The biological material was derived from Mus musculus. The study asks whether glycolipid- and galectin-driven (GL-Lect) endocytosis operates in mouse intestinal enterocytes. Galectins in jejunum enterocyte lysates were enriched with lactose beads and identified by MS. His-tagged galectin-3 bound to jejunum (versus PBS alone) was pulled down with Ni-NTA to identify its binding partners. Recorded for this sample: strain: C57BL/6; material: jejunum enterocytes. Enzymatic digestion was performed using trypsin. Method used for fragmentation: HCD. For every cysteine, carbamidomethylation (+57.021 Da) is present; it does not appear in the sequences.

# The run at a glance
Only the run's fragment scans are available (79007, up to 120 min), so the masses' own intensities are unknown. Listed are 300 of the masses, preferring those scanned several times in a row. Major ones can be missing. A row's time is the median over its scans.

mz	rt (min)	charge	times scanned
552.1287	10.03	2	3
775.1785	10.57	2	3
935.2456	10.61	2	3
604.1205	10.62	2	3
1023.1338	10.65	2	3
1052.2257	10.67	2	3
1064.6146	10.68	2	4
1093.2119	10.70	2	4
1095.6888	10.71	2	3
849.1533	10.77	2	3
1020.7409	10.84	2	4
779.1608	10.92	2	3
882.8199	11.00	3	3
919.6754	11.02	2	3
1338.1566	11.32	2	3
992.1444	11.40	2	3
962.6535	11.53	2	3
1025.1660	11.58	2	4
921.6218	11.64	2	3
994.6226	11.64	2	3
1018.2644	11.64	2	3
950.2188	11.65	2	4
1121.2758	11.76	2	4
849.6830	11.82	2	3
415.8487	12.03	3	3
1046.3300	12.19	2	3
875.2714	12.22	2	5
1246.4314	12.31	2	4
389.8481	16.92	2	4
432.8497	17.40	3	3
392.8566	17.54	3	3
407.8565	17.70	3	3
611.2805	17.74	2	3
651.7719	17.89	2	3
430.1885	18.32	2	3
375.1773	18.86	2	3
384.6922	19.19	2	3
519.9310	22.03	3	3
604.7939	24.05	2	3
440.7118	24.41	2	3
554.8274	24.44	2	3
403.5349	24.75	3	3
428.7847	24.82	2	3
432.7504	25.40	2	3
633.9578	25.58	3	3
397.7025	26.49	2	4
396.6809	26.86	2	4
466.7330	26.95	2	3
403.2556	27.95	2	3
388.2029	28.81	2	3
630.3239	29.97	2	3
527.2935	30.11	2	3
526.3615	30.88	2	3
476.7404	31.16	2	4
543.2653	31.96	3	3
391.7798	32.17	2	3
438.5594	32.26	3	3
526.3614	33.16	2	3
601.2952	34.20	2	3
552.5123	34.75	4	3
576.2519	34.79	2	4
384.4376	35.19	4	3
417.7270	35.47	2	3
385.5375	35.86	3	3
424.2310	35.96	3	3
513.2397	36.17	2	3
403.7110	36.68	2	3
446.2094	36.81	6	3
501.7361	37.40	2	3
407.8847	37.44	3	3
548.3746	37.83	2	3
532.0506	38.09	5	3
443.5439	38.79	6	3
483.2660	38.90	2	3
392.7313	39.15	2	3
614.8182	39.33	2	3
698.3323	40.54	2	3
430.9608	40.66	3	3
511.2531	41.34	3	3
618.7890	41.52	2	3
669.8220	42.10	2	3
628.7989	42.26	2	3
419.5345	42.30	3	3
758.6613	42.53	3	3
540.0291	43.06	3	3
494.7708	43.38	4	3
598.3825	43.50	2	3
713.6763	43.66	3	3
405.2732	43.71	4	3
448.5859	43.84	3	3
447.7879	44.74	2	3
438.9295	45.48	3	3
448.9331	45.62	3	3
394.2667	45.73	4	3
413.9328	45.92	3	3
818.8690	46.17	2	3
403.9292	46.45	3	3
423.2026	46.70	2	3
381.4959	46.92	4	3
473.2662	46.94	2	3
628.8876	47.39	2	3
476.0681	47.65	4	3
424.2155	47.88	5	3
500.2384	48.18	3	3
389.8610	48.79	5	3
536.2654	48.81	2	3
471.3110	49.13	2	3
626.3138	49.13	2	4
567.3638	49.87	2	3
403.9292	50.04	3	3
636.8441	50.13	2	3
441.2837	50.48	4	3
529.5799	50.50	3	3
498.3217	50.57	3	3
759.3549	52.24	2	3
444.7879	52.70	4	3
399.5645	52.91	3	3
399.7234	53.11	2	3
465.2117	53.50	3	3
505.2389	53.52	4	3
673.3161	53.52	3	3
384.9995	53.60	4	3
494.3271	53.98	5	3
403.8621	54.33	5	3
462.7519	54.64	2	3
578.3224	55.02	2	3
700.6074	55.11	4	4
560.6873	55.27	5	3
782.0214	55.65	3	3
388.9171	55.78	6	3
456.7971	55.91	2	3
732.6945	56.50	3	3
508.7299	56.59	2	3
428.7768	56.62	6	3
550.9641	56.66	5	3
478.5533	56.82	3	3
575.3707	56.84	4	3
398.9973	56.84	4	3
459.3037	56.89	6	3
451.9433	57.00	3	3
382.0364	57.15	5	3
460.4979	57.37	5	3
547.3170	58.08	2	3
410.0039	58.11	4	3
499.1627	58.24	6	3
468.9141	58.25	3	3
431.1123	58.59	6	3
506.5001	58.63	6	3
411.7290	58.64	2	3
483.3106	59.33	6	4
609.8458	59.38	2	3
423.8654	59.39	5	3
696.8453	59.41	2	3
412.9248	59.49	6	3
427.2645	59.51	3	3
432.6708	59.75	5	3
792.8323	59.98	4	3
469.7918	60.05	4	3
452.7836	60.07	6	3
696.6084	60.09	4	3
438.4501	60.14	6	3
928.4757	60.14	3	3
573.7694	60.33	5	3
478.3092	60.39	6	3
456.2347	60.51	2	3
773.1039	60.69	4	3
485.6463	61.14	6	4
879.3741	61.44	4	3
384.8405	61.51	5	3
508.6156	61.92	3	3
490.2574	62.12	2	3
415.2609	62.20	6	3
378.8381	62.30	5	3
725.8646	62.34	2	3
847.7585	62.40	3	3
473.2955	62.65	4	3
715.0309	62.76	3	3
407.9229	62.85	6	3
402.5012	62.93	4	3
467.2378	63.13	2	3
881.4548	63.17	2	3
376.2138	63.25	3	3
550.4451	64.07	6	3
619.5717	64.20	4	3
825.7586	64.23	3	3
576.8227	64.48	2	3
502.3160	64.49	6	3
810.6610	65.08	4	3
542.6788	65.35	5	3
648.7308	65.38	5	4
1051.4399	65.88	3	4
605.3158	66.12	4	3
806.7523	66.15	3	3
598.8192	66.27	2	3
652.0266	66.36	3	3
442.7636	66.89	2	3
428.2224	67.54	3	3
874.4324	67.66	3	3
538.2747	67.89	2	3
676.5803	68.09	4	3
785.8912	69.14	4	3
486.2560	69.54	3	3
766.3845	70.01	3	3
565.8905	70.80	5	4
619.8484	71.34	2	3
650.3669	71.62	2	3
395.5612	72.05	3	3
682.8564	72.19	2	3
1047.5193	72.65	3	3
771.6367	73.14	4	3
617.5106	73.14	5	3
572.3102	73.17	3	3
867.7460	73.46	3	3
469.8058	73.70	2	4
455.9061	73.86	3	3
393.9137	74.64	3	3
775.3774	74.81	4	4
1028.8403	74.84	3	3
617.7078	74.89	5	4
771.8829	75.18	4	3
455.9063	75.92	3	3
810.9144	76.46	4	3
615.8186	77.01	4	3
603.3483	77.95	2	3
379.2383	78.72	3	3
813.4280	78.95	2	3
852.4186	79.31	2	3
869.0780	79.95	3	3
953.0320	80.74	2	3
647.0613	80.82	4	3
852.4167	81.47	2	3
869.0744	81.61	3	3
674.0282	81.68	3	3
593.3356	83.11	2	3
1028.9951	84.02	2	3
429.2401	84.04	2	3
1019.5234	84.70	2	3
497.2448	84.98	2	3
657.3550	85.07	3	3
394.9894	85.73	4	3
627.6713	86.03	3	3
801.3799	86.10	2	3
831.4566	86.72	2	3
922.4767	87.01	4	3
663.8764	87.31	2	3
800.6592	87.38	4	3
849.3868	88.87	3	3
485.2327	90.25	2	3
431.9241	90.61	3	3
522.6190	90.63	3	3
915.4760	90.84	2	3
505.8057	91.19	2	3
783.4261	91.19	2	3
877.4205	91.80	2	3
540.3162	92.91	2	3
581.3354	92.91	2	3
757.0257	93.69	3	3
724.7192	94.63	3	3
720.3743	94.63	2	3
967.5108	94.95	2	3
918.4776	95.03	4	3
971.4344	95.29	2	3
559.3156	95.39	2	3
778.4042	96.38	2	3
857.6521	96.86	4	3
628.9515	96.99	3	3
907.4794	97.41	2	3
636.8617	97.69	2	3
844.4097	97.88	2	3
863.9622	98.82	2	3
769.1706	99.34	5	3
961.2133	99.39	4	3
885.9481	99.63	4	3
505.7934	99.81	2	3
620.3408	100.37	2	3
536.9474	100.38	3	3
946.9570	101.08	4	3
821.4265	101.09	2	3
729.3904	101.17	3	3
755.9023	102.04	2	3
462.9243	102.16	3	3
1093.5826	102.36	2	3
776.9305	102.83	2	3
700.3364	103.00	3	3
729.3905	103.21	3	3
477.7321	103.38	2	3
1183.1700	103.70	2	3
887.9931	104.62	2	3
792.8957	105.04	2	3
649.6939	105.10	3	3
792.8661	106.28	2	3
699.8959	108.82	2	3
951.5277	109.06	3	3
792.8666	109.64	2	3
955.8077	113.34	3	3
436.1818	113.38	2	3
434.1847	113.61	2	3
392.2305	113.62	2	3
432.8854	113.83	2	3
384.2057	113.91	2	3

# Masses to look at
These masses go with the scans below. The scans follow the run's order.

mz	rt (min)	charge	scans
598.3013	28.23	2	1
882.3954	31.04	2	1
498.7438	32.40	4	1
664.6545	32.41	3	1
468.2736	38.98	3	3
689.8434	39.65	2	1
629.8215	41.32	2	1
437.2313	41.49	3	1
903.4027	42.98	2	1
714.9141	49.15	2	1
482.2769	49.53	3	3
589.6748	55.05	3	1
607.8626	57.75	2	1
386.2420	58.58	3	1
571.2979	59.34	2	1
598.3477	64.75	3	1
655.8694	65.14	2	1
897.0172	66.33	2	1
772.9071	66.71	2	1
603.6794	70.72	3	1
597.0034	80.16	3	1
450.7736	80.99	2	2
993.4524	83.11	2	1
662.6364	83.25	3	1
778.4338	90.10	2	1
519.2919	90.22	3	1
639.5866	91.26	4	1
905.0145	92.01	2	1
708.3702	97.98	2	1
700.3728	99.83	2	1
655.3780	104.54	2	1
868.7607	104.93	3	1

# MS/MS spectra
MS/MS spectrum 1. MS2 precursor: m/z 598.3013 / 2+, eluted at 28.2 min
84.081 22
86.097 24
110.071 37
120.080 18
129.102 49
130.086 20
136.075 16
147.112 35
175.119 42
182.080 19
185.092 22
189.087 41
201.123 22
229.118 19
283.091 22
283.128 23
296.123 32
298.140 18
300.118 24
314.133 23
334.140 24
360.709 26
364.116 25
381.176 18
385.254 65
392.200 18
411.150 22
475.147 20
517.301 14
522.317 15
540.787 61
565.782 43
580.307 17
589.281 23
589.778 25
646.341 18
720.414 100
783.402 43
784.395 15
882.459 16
Matched peaks: y1 147.112 | y4 517.301 | y5 646.341 | y6 783.402 | y6(2+) 392.200 | y7 882.459 | y9(2+) 540.787 | b3 314.133 | y1-18 129.102 | y1-17 130.086 | b3-18 296.123 | a2 185.092 | parent-17(2+) 589.778 | imm K-17 84.081 | imm L/I 86.097 | imm H 110.071
Suggested sequence: DPTVHELQEK (very high)

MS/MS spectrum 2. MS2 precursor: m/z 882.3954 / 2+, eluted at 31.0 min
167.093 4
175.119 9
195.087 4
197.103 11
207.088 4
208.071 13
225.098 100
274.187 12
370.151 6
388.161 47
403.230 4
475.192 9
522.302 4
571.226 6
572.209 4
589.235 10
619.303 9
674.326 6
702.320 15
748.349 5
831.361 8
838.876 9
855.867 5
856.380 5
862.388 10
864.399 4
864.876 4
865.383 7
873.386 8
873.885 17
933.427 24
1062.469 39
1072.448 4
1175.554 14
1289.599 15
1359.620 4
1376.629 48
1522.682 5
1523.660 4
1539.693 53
Matched peaks: y1 175.119 | y2 274.187 | y3 403.230 | y5 619.303 | y6 748.349 | y7 862.388 | y8 933.427 | y9 1062.469 | y10 1175.554 | y11 1289.599 | y12 1376.629 | y13 1539.693 | y14(2+) 838.876 | b2 225.098 | b3 388.161 | b4 475.192 | b5 589.235 | b6 702.320 | b7 831.361 | b2-18 207.088 | b3-18 370.151 | b5-18 571.226 | b5-17 572.209 | a2 197.103 | a6 674.326 | parent-18(2+) 873.386 | parent-17(2+) 873.885
Suggested sequence: SHYSNIEANESEEVR (very high)

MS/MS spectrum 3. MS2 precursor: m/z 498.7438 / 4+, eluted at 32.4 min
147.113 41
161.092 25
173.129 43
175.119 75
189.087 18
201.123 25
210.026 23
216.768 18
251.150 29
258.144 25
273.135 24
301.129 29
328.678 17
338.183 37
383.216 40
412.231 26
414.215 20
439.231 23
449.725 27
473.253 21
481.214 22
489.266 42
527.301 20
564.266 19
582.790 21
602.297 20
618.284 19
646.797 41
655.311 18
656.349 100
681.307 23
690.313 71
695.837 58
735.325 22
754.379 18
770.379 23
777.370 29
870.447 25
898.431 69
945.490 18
Matched peaks: y1 147.113 | y3 412.231 | y5 656.349 | y5(2+) 328.678 | y9(2+) 582.790 | y11(2+) 695.837 | y12(2+) 777.370 | y13(3+) 564.266 | b2 189.087 | b4 439.231 | b5 602.297 | y2-17 258.144 | a2 161.092 | SLH internal 338.183 | LHY internal 414.215 | PESFHH internal 735.325
Suggested sequence: TSLHYPESFHHPFHQK (very high)

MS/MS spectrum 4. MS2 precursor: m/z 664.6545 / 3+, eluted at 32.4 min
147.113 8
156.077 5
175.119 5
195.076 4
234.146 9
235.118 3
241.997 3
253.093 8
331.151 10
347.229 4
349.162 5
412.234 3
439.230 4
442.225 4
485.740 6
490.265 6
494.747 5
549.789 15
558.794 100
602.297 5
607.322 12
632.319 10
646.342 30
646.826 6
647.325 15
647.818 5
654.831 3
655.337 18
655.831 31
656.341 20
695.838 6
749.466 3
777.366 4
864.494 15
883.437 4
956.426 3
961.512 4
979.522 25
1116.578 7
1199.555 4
The same neutral mass as scan 3, in a different charge state and at about the same time. The peaks in common include that scan's b4, b5, y1, y3, y5, y11(2+) and y12(2+).
Matched peaks: y1 147.113 | y3 412.234 | y5 656.341 | y11(2+) 695.838 | y12(2+) 777.366 | b4 439.230 | b5 602.297 | b10 1199.555
Suggested sequence: TSLHYPESFHHPFHQK (high)

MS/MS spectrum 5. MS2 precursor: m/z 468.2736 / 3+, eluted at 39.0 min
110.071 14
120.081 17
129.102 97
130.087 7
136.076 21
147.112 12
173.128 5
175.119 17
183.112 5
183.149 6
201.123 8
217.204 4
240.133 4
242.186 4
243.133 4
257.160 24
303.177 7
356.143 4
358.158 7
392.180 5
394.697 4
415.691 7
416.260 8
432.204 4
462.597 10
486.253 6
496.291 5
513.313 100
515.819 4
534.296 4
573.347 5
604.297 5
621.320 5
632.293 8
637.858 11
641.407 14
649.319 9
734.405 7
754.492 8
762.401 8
Matched peaks: y1 175.119 | y2 303.177 | y3 416.260 | y4 513.313 | y4(2+) 257.160 | y5 641.407 | y6 754.492 | y8(2+) 515.819 | y10(2+) 637.858 | b4 486.253 | b5 649.319 | b6 762.401 | y4-17 496.291 | b2-18 240.133 | b3-17 356.143 | b5-17 632.293 | a5 621.320 | a6 734.405 | parent-17(3+) 462.597 | LK internal 242.186 | EDL internal 358.158 | DLY internal 392.180 | imm Y 136.076
Suggested sequence: KEDLYLKPIQR (very high)

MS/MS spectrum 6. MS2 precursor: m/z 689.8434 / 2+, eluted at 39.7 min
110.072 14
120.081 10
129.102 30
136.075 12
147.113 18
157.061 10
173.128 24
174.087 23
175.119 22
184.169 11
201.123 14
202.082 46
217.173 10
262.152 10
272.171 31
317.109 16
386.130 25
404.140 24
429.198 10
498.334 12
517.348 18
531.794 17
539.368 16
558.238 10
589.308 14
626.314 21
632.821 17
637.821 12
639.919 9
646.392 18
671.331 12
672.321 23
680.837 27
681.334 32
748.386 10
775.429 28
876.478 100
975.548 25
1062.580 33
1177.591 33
Matched peaks: y1 147.113 | y4 517.348 | y5 646.392 | y6 775.429 | y7 876.478 | y8 975.548 | y9 1062.580 | y9(2+) 531.794 | y10(2+) 589.308 | y11(2+) 632.821 | b2 202.082 | b3 317.109 | b4 404.140 | y1-18 129.102 | b4-18 386.130 | a2 174.087 | parent-18(2+) 680.837 | parent-17(2+) 681.334 | VT-28 internal 173.128 | VT internal 201.123
Suggested sequence: NSDSVTEETLRK (very high)

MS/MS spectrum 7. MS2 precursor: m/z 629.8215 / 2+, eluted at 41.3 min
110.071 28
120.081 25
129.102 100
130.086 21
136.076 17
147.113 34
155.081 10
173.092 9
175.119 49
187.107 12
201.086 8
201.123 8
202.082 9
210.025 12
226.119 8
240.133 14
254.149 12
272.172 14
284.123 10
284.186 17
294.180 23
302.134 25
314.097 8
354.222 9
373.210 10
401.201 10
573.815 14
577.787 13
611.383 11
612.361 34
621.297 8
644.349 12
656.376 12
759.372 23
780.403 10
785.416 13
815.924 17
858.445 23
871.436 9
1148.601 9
Matched peaks: y1 175.119 | y6 644.349 | y7 759.372 | y8 858.445 | b2 187.107 | b3 302.134 | b4 401.201 | b3-18 284.123 | a4 373.210
Suggested sequence: VSDVVDGNIQGR (very high)

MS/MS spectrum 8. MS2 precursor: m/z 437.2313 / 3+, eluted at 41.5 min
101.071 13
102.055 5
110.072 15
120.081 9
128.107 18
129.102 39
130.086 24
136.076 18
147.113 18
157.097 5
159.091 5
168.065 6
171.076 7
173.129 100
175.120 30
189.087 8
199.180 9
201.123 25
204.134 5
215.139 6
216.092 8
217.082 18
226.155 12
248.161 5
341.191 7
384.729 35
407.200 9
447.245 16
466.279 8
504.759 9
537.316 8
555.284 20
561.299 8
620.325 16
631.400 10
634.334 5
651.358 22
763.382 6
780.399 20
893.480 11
Matched peaks: y1 175.120 | y3 466.279 | y4 537.316 | y5 651.358 | y6 780.399 | y7 893.480 | y7(2+) 447.245 | y8(2+) 504.759 | y9(2+) 555.284 | b2 201.123 | y5-17 634.334 | a2 173.129 | TD-28 internal 189.087 | TD internal 217.082 | imm E 102.055 | imm Y 136.076
Suggested sequence: TVTDLENAYKR (very high)

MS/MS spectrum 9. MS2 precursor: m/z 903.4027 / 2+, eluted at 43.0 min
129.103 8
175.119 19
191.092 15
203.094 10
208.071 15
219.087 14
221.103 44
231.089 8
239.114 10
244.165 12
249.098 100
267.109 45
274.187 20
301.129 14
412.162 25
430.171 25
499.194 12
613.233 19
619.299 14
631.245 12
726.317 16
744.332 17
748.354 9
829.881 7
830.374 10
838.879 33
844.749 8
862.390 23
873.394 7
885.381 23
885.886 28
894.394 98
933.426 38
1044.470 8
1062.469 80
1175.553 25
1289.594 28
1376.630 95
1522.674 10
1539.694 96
Against scan 2, this peptide measures about 42.01 Da heavier. Shared peaks include that scan's y7, y8, y9, y10, y11, y12, y13 and y14(2+). Moved by the same mass: that scan's b2 to 267.109, b3 to 430.171, b5 to 631.245, b6 to 744.332.
Matched peaks: y1 175.119 | y2 274.187 | y5 619.299 | y7 862.390 | y8 933.426 | y9 1062.469 | y10 1175.553 | y11 1289.594 | y12 1376.630 | y13 1539.694 | y14(2+) 838.879 | b2 267.109 | b3 430.171 | b5 631.245 | b6 744.332 | y13-17 1522.674 | y14-18(2+) 829.881 | b2-18 249.098 | b3-18 412.162 | b4-18 499.194 | b5-18 613.233 | b6-18 726.317 | a2 239.114 | parent-18(2+) 894.394 | HY internal 301.129
Suggested sequence: [Acetyl]-SHYSNIEANESEEVR (high)

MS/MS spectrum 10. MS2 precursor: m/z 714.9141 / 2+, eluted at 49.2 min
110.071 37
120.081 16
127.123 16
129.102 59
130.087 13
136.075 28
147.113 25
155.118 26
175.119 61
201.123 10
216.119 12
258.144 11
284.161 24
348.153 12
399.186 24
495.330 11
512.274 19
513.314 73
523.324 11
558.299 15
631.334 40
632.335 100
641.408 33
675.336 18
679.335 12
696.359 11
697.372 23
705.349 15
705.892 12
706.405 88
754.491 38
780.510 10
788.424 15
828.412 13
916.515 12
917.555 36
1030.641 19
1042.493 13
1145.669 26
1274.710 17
Compared with scan 5, the neutral mass is about 26.01 Da heavier. Recurring here: that scan's y1, y4, y5 and y6. Moved by the same mass: that scan's b4 to 512.274, b5 to 675.336, b6 to 788.424.
Matched peaks: y1 175.119 | y4 513.314 | y5 641.408 | y6 754.491 | y7 917.555 | y8 1030.641 | y9 1145.669 | y10 1274.710 | b1 155.118 | b2 284.161 | b3 399.186 | b4 512.274 | b5 675.336 | b6 788.424 | b7 916.515 | a1 127.123 | parent-17(2+) 706.405 | imm Y 136.075
Suggested sequence: [Delta:H(2)C(2)]-KEDLYLKPIQR (high)

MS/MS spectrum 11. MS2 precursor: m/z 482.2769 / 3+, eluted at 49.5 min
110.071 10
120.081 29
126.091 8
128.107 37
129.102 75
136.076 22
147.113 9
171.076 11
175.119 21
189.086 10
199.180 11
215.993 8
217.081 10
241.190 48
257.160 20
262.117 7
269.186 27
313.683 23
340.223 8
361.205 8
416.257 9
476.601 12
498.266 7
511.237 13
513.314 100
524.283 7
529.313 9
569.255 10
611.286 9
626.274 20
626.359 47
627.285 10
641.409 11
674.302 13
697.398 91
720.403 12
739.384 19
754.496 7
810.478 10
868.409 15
Matched peaks: -
Suggested sequence: no peptide assigned

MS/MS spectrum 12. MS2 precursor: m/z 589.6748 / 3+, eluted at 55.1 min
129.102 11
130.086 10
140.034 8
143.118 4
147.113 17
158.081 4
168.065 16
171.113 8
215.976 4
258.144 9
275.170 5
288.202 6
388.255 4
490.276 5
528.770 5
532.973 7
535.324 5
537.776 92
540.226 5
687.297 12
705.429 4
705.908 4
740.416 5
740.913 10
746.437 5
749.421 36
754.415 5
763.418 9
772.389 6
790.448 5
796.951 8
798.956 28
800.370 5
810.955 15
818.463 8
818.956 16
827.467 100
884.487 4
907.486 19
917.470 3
Matched peaks: y1 147.113 | y11(2+) 705.908 | y12(2+) 749.421 | y13(2+) 798.956 | y13(3+) 532.973 | y14(2+) 827.467 | b2 171.113 | b8 884.487 | b13(2+) 746.437 | b14(2+) 810.955 | y1-18 129.102 | y1-17 130.086 | y2-18 258.144 | y12-18(2+) 740.416 | y12-17(2+) 740.913 | y13-17(2+) 790.448 | y14-18(2+) 818.463 | y14-17(2+) 818.956 | a2 143.118
Suggested sequence: LGVSIREELLRPQEK (very high)

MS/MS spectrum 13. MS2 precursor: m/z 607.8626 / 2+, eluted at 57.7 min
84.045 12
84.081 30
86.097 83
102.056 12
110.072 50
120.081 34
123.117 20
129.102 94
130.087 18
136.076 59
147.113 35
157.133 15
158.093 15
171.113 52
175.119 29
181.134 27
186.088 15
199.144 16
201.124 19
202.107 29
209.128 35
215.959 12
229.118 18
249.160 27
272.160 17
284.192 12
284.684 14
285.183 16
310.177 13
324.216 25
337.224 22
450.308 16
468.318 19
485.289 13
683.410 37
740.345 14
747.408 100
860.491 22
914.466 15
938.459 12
Matched peaks: y1 147.113 | y7 747.408 | y8 860.491 | b4 468.318 | y1-18 129.102 | y1-17 130.087 | y2-17 201.124 | y7-64 683.410 | b2-18 209.128 | b3-18 337.224 | b4-18 450.308 | a2 199.144 | imm K-17 84.081 | imm L/I 86.097
Suggested sequence: [Acetyl]-ALKIPAM[Oxidation]TIAK (very low)

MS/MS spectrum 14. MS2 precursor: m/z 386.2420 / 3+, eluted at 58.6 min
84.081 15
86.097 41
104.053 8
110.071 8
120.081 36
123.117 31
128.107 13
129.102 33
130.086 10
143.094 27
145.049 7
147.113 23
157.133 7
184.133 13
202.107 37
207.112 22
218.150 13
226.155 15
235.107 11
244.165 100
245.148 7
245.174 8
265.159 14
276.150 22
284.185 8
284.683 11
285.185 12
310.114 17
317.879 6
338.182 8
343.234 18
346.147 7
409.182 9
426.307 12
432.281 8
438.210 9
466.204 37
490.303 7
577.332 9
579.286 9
Matched peaks: y1 147.113 | y2 218.150 | y4 432.281 | b4 426.307 | y1-18 129.102 | y1-17 130.086 | a2 157.133 | imm K-17 84.081 | imm L/I 86.097 | imm M 104.053
Suggested sequence: ALKIPAMTIAK (high)

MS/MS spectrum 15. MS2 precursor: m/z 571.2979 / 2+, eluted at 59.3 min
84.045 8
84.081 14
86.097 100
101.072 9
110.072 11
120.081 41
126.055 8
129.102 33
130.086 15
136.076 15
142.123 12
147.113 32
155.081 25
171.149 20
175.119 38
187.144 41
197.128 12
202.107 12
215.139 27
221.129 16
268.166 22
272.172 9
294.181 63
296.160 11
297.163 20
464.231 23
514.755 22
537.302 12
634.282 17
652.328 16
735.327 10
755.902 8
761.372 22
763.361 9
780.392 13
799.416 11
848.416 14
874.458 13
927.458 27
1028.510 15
Matched peaks: y1 147.113 | y2 294.181 | y4 537.302 | y5 652.328 | y6 780.392 | y7 927.458 | y7(2+) 464.231 | y8 1028.510 | y8(2+) 514.755 | b2 215.139 | b7 848.416 | y1-18 129.102 | y1-17 130.086 | y6-17 763.361 | b2-18 197.128 | a2 187.144 | imm Q-17 84.045 | imm K-17 84.081 | imm L/I 86.097 | imm Q 101.072 | imm F 120.081
Suggested sequence: ITFQDKDFK (very high)

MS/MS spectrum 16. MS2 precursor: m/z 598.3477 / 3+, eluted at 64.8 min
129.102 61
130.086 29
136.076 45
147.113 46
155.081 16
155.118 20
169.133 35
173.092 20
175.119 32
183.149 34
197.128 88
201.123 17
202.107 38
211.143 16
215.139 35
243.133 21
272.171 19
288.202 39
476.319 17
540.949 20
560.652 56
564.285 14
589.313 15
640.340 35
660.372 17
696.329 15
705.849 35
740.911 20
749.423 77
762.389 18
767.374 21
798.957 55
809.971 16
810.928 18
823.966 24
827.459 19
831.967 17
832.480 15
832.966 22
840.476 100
Matched peaks: y1 147.113 | y12(2+) 749.423 | y13(2+) 798.957 | y14(2+) 827.459 | b2 197.128 | b14(2+) 823.966 | y1-18 129.102 | y1-17 130.086 | y5-17 640.340 | y12-17(2+) 740.911 | a2 169.133
Suggested sequence: [Delta:H(2)C(2)]-LGVSIREELLRPQEK (very low)

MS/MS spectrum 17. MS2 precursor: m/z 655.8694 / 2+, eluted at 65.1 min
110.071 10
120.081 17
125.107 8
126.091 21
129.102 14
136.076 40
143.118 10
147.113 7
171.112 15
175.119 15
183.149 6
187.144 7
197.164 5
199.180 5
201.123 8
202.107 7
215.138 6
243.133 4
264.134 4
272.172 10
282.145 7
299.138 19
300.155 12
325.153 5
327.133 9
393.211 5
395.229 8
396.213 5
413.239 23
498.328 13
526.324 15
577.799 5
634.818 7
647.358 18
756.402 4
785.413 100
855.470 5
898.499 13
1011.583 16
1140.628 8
Matched peaks: y1 175.119 | y7 785.413 | y7(2+) 393.211 | y8 898.499 | y9 1011.583 | y10 1140.628 | b1 171.112 | b2 300.155 | b3 413.239 | b4 526.324 | b2-18 282.145 | b3-18 395.229 | b3-17 396.213 | a1 143.118 | a4 498.328 | parent-17(2+) 647.358 | EL-28 internal 215.138 | EL internal 243.133
Suggested sequence: [Acetyl]-KELIPAEEALR (high)

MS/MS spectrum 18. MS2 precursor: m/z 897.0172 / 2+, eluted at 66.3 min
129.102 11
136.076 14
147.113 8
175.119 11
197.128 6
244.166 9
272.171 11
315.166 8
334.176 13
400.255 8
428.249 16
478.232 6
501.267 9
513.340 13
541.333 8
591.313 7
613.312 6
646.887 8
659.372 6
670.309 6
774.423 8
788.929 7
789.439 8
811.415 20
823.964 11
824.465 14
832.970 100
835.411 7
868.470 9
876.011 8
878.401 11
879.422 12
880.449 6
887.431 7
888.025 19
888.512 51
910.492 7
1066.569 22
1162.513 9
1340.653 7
Matched peaks: y1 147.113 | y4 501.267 | b2 197.128 | b8 910.492 | b11(2+) 646.887 | b14(2+) 823.964 | y1-18 129.102 | b14(2+) M+1 824.465
Suggested sequence: [Delta:H(2)C(2)]-LGVSIREELLRPQEK (low)

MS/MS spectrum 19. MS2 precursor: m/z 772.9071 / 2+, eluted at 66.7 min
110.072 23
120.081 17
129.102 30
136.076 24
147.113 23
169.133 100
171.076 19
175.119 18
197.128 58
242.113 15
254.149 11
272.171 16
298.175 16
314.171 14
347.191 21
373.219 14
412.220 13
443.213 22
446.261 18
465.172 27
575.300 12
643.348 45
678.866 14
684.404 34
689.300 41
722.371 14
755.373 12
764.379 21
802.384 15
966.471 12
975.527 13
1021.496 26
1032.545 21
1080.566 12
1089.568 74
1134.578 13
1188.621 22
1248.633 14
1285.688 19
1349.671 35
Matched peaks: y1 175.119 | y2 272.171 | y3 373.219 | y6 684.404 | y9 975.527 | y10 1032.545 | y11 1089.568 | y13 1285.688 | y13(2+) 643.348 | y14(2+) 678.866 | b2-18 171.076 | b3-18 242.113 | PVG internal 254.149 | imm F 120.081
Suggested sequence: STAPVGGGSFPTITPR (very high)

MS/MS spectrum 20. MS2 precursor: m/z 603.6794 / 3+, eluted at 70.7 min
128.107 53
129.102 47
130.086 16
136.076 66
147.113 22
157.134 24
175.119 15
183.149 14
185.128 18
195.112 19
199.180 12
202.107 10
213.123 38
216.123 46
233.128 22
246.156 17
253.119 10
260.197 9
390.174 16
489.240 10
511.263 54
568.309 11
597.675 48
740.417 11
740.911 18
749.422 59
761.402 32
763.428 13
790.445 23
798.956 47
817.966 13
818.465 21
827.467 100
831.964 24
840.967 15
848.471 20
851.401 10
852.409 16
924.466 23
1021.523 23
Matched peaks: y1 147.113 | y12(2+) 749.422 | y13(2+) 798.956 | y14(2+) 827.467 | b2 213.123 | b14(2+) 831.964 | y1-18 129.102 | y1-17 130.086 | y12-18(2+) 740.417 | y12-17(2+) 740.911 | y13-17(2+) 790.445 | y14-18(2+) 818.465 | b2-18 195.112 | a1 128.107 | a2 185.128 | parent-18(3+) 597.675 | RPQE internal 511.263
Suggested sequence: [Acetyl]-LGVSIREELLRPQEK (very low)

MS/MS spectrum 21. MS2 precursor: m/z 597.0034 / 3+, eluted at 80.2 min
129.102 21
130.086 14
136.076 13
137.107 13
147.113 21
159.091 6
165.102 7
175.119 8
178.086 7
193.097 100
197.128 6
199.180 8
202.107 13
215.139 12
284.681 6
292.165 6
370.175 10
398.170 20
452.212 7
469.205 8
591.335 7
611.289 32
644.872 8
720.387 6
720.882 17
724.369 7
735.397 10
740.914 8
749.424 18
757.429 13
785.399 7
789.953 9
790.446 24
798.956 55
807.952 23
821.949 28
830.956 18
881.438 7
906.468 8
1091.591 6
Matched peaks: -
Suggested sequence: no peptide assigned

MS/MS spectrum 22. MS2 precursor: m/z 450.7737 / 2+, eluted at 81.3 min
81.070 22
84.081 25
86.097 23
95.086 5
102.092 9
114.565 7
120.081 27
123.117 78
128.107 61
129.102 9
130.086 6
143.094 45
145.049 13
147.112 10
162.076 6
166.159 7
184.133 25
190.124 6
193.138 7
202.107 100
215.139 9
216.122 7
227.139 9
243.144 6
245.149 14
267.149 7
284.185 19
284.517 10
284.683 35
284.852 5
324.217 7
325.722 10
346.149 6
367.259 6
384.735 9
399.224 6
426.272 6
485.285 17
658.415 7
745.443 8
Matched peaks: y1 147.112 | y6 658.415 | y7 745.443 | b4 399.224 | y1-18 129.102 | y1-17 130.086 | a1 128.107 | a2 215.139 | imm K-17 84.081 | imm L/I 86.097
Suggested sequence: [Acetyl]-ISGVELLK (moderate)

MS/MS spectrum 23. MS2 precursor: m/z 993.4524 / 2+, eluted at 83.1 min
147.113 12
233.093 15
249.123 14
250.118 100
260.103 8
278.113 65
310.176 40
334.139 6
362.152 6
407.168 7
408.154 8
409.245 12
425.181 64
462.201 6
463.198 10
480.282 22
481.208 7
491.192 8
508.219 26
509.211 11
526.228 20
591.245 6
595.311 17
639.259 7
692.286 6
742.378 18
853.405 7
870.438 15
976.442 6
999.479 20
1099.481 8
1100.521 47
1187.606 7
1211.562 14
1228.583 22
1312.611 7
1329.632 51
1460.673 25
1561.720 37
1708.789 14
Matched peaks: y1 147.113 | y2 310.176 | y3 409.245 | y4 480.282 | y5 595.311 | y6 742.378 | y7 870.438 | y8 999.479 | y9 1100.521 | y10 1228.583 | y11 1329.632 | y12 1460.673 | y13 1561.720 | y14 1708.789 | b2 278.113 | b3 425.181 | b4 526.228 | y7-17 853.405 | y10-17 1211.562 | y11-17 1312.611 | b2-18 260.103 | b3-18 407.168 | b3-17 408.154 | b4-18 508.219 | b5-18 639.259 | a2 250.118 | FT internal 249.123 | FDA internal 334.139 | TMTQ internal 462.201 | FTMT internal 481.208
Suggested sequence: NYFTMTQTEQFDAVYK (very high)

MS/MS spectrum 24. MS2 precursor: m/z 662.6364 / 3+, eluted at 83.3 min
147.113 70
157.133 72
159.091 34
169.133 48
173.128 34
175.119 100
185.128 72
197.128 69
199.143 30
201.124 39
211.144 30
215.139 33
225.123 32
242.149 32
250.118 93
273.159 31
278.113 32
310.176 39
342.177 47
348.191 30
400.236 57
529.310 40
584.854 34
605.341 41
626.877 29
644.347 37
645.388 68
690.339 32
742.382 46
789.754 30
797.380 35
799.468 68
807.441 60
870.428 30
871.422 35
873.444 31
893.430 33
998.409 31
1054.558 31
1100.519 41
Same neutral mass as scan 23, in a different charge state and at about the same time. The peaks in common include scan 23's b2, y1, y2, y6, y7 and y9.
Matched peaks: y1 147.113 | y2 310.176 | y6 742.382 | y7 870.428 | y9 1100.519 | b2 278.113 | a2 250.118
Suggested sequence: NYFTMTQTEQFDAVYK (high)

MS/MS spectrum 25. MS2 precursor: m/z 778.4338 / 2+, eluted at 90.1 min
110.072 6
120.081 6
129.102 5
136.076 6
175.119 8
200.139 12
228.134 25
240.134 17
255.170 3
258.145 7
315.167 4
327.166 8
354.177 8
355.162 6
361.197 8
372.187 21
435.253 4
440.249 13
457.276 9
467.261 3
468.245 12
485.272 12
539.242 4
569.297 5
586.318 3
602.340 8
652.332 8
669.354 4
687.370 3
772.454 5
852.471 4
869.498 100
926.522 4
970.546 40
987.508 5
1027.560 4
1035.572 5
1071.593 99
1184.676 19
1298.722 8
Matched peaks: y1 175.119 | y2 361.197 | y4 602.340 | y7 869.498 | y7(2+) 435.253 | y8 970.546 | y9 1071.593 | y10 1184.676 | y11 1298.722 | b3 258.145 | b4 372.187 | b5 485.272 | b6 586.318 | b7 687.370 | y7-17 852.471 | b3-18 240.134 | b4-18 354.177 | b4-17 355.162 | b5-18 467.261 | b5-17 468.245 | b6-17 569.297 | b7-18 669.354 | a5 457.276 | LN-28 internal 200.139 | LN internal 228.134 | SLN internal 315.167
Suggested sequence: GSLNITTPGIQIWR (very high)

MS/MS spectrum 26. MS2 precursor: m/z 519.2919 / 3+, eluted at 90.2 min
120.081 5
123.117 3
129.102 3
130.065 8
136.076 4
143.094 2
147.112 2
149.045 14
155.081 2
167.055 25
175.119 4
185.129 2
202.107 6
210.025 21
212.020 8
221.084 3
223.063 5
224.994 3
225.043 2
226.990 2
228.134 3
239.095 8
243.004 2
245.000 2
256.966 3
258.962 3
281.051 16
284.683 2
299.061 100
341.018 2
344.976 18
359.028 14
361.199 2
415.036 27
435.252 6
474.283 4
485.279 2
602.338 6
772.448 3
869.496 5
The same neutral mass as scan 25, in a different charge state and at about the same time. Recurring here: that scan's b5, y1, y2, y4, y7 and y7(2+).
Matched peaks: y1 175.119 | y2 361.199 | y3 474.283 | y4 602.338 | y6 772.448 | y7 869.496 | y7(2+) 435.252 | b5 485.279
Suggested sequence: GSLNITTPGIQIWR (high)

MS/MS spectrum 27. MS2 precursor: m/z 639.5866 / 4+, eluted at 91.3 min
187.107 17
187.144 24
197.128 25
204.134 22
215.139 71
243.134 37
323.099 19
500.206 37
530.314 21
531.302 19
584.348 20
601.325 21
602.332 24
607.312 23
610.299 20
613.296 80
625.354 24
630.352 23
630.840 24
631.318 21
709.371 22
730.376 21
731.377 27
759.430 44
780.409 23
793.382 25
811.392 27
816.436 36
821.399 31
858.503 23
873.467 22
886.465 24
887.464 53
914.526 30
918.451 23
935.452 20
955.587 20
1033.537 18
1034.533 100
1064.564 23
Matched peaks: y2 204.134 | y9 914.526 | y15(2+) 816.436 | b4 500.206 | b5 613.296 | b7 811.392 | b14(2+) 821.399 | y2-17 187.107 | b7-18 793.382
Suggested sequence: [Acetyl]-DRADLPTLGFTHFQPAQLTTVGK (very low)

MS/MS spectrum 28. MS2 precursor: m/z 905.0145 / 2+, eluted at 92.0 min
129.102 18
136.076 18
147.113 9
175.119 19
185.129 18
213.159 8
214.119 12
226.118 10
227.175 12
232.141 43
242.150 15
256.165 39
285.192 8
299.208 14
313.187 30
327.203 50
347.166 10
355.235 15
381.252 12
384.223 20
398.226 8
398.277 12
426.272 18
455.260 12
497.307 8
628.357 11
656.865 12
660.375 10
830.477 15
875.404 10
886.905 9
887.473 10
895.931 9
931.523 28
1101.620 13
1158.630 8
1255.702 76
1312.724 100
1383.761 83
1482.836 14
Matched peaks: y1 175.119 | y2 232.141 | y3 347.166 | y6 660.375 | y8 830.477 | y9 931.523 | y11 1101.620 | y13 1255.702 | y13(2+) 628.357 | y14 1312.724 | y14(2+) 656.865 | y15 1383.761 | y16 1482.836 | b2 185.129 | b3 256.165 | b4 327.203 | b5 426.272 | b6 497.307 | a4 299.208 | a5 398.277 | LV internal 213.159 | AAA internal 214.119 | AGP internal 226.118 | AAV internal 242.150 | AAAV internal 313.187
Suggested sequence: LAAAVAGPGGLTGLTLVDGR (very high)

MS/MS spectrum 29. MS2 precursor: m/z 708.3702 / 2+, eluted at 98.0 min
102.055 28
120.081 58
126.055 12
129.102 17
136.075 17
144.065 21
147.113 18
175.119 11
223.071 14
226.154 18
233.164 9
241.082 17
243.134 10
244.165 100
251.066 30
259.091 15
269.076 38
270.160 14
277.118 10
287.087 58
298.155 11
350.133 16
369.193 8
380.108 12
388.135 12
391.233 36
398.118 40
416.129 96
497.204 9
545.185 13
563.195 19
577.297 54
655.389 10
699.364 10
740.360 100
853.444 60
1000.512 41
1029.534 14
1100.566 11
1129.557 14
Matched peaks: y1 175.119 | y10 1100.566 | b9 1029.534 | b2-18 298.155 | b3-18 369.193 | parent-18(2+) 699.364 | imm F 120.081
Suggested sequence: W[Oxidation]LAPDGLIFPDR (very low)

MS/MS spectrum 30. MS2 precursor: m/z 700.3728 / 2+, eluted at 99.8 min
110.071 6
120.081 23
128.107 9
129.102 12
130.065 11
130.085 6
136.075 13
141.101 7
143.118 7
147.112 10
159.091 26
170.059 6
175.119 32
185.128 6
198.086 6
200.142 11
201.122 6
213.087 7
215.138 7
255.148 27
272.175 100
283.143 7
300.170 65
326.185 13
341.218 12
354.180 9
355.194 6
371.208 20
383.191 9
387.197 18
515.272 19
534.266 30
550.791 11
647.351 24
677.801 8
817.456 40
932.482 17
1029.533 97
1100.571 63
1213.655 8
Matched peaks: y1 175.119 | y3 387.197 | y4 534.266 | y5 647.351 | y7 817.456 | y8 932.482 | y9 1029.533 | y9(2+) 515.272 | y10 1100.571 | y10(2+) 550.791 | y11 1213.655 | b2 300.170 | b3 371.208 | a2 272.175 | LA internal 185.128 | PD internal 213.087 | PDGL internal 383.191 | imm F 120.081 | imm W 159.091
Suggested sequence: WLAPDGLIFPDR (very high)

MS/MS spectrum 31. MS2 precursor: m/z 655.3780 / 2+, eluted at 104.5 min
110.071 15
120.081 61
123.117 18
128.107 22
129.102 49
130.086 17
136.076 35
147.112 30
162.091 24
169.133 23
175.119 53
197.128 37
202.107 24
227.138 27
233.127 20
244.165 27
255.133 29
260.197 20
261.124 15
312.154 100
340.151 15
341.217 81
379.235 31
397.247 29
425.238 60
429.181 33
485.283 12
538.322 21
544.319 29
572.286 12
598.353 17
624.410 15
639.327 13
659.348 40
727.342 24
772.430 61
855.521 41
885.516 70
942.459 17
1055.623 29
Matched peaks: y1 175.119 | y4 544.319 | y5 659.348 | y6 772.430 | y7 885.516 | y9 1055.623 | b2 255.133 | b3 312.154 | b4 425.238 | b5 538.322 | a2 227.138
Suggested sequence: [Delta:H(2)C(2)]-IDGLLIDQIQR (high)

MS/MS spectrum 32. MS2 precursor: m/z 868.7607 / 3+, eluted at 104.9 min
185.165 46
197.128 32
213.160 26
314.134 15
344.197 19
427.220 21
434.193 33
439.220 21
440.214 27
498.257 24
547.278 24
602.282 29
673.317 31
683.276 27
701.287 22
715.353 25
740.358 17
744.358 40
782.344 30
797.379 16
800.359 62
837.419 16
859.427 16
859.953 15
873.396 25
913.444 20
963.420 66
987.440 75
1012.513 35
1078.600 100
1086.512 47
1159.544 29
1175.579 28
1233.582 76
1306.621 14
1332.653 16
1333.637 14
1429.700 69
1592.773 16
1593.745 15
Matched peaks: y3 439.220 | y4 602.282 | y5 673.317 | y6 744.358 | y7 873.396 | y8 987.440 | y9 1086.512 | y10 1233.582 | y11 1332.653 | y12 1429.700 | y12(2+) 715.353 | y13 1592.773 | b2 213.160 | b9 913.444 | b10 1012.513 | b11 1175.579 | y14-18(2+) 837.419 | a2 185.165 | PV internal 197.128 | PVF internal 344.197 | PLGGD internal 440.214
Suggested sequence: VIPLGGDCTVYPVFVNEAAYYEK (very high)

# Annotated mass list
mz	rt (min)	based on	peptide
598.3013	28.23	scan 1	DPTVHELQEK
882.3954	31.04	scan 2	SHYSNIEANESEEVR
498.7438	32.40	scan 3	TSLHYPESFHHPFHQK
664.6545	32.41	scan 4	TSLHYPESFHHPFHQK
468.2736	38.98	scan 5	KEDLYLKPIQR
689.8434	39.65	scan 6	NSDSVTEETLRK
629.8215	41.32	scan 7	VSDVVDGNIQGR
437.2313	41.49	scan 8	TVTDLENAYKR
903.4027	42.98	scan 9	[Acetyl]-SHYSNIEANESEEVR
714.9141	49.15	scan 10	[Delta:H(2)C(2)]-KEDLYLKPIQR
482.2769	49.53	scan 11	not assigned
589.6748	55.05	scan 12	LGVSIREELLRPQEK
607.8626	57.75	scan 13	[Acetyl]-ALKIPAM[Oxidation]TIAK (only a guess)
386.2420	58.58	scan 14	ALKIPAMTIAK
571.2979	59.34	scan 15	ITFQDKDFK
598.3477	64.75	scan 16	[Delta:H(2)C(2)]-LGVSIREELLRPQEK (only a guess)
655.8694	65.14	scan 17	[Acetyl]-KELIPAEEALR
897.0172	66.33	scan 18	[Delta:H(2)C(2)]-LGVSIREELLRPQEK (only a guess)
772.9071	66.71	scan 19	STAPVGGGSFPTITPR
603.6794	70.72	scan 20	[Acetyl]-LGVSIREELLRPQEK (only a guess)
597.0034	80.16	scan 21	not assigned
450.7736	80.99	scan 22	[Acetyl]-ISGVELLK (uncertain)
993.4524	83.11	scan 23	NYFTMTQTEQFDAVYK
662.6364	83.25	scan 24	NYFTMTQTEQFDAVYK
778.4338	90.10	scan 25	GSLNITTPGIQIWR
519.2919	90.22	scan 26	GSLNITTPGIQIWR
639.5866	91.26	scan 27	[Acetyl]-DRADLPTLGFTHFQPAQLTTVGK (only a guess)
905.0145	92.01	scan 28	LAAAVAGPGGLTGLTLVDGR
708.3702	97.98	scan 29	W[Oxidation]LAPDGLIFPDR (only a guess)
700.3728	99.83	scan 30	WLAPDGLIFPDR
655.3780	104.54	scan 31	[Delta:H(2)C(2)]-IDGLLIDQIQR
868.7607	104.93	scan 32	VIPLGGDCTVYPVFVNEAAYYEK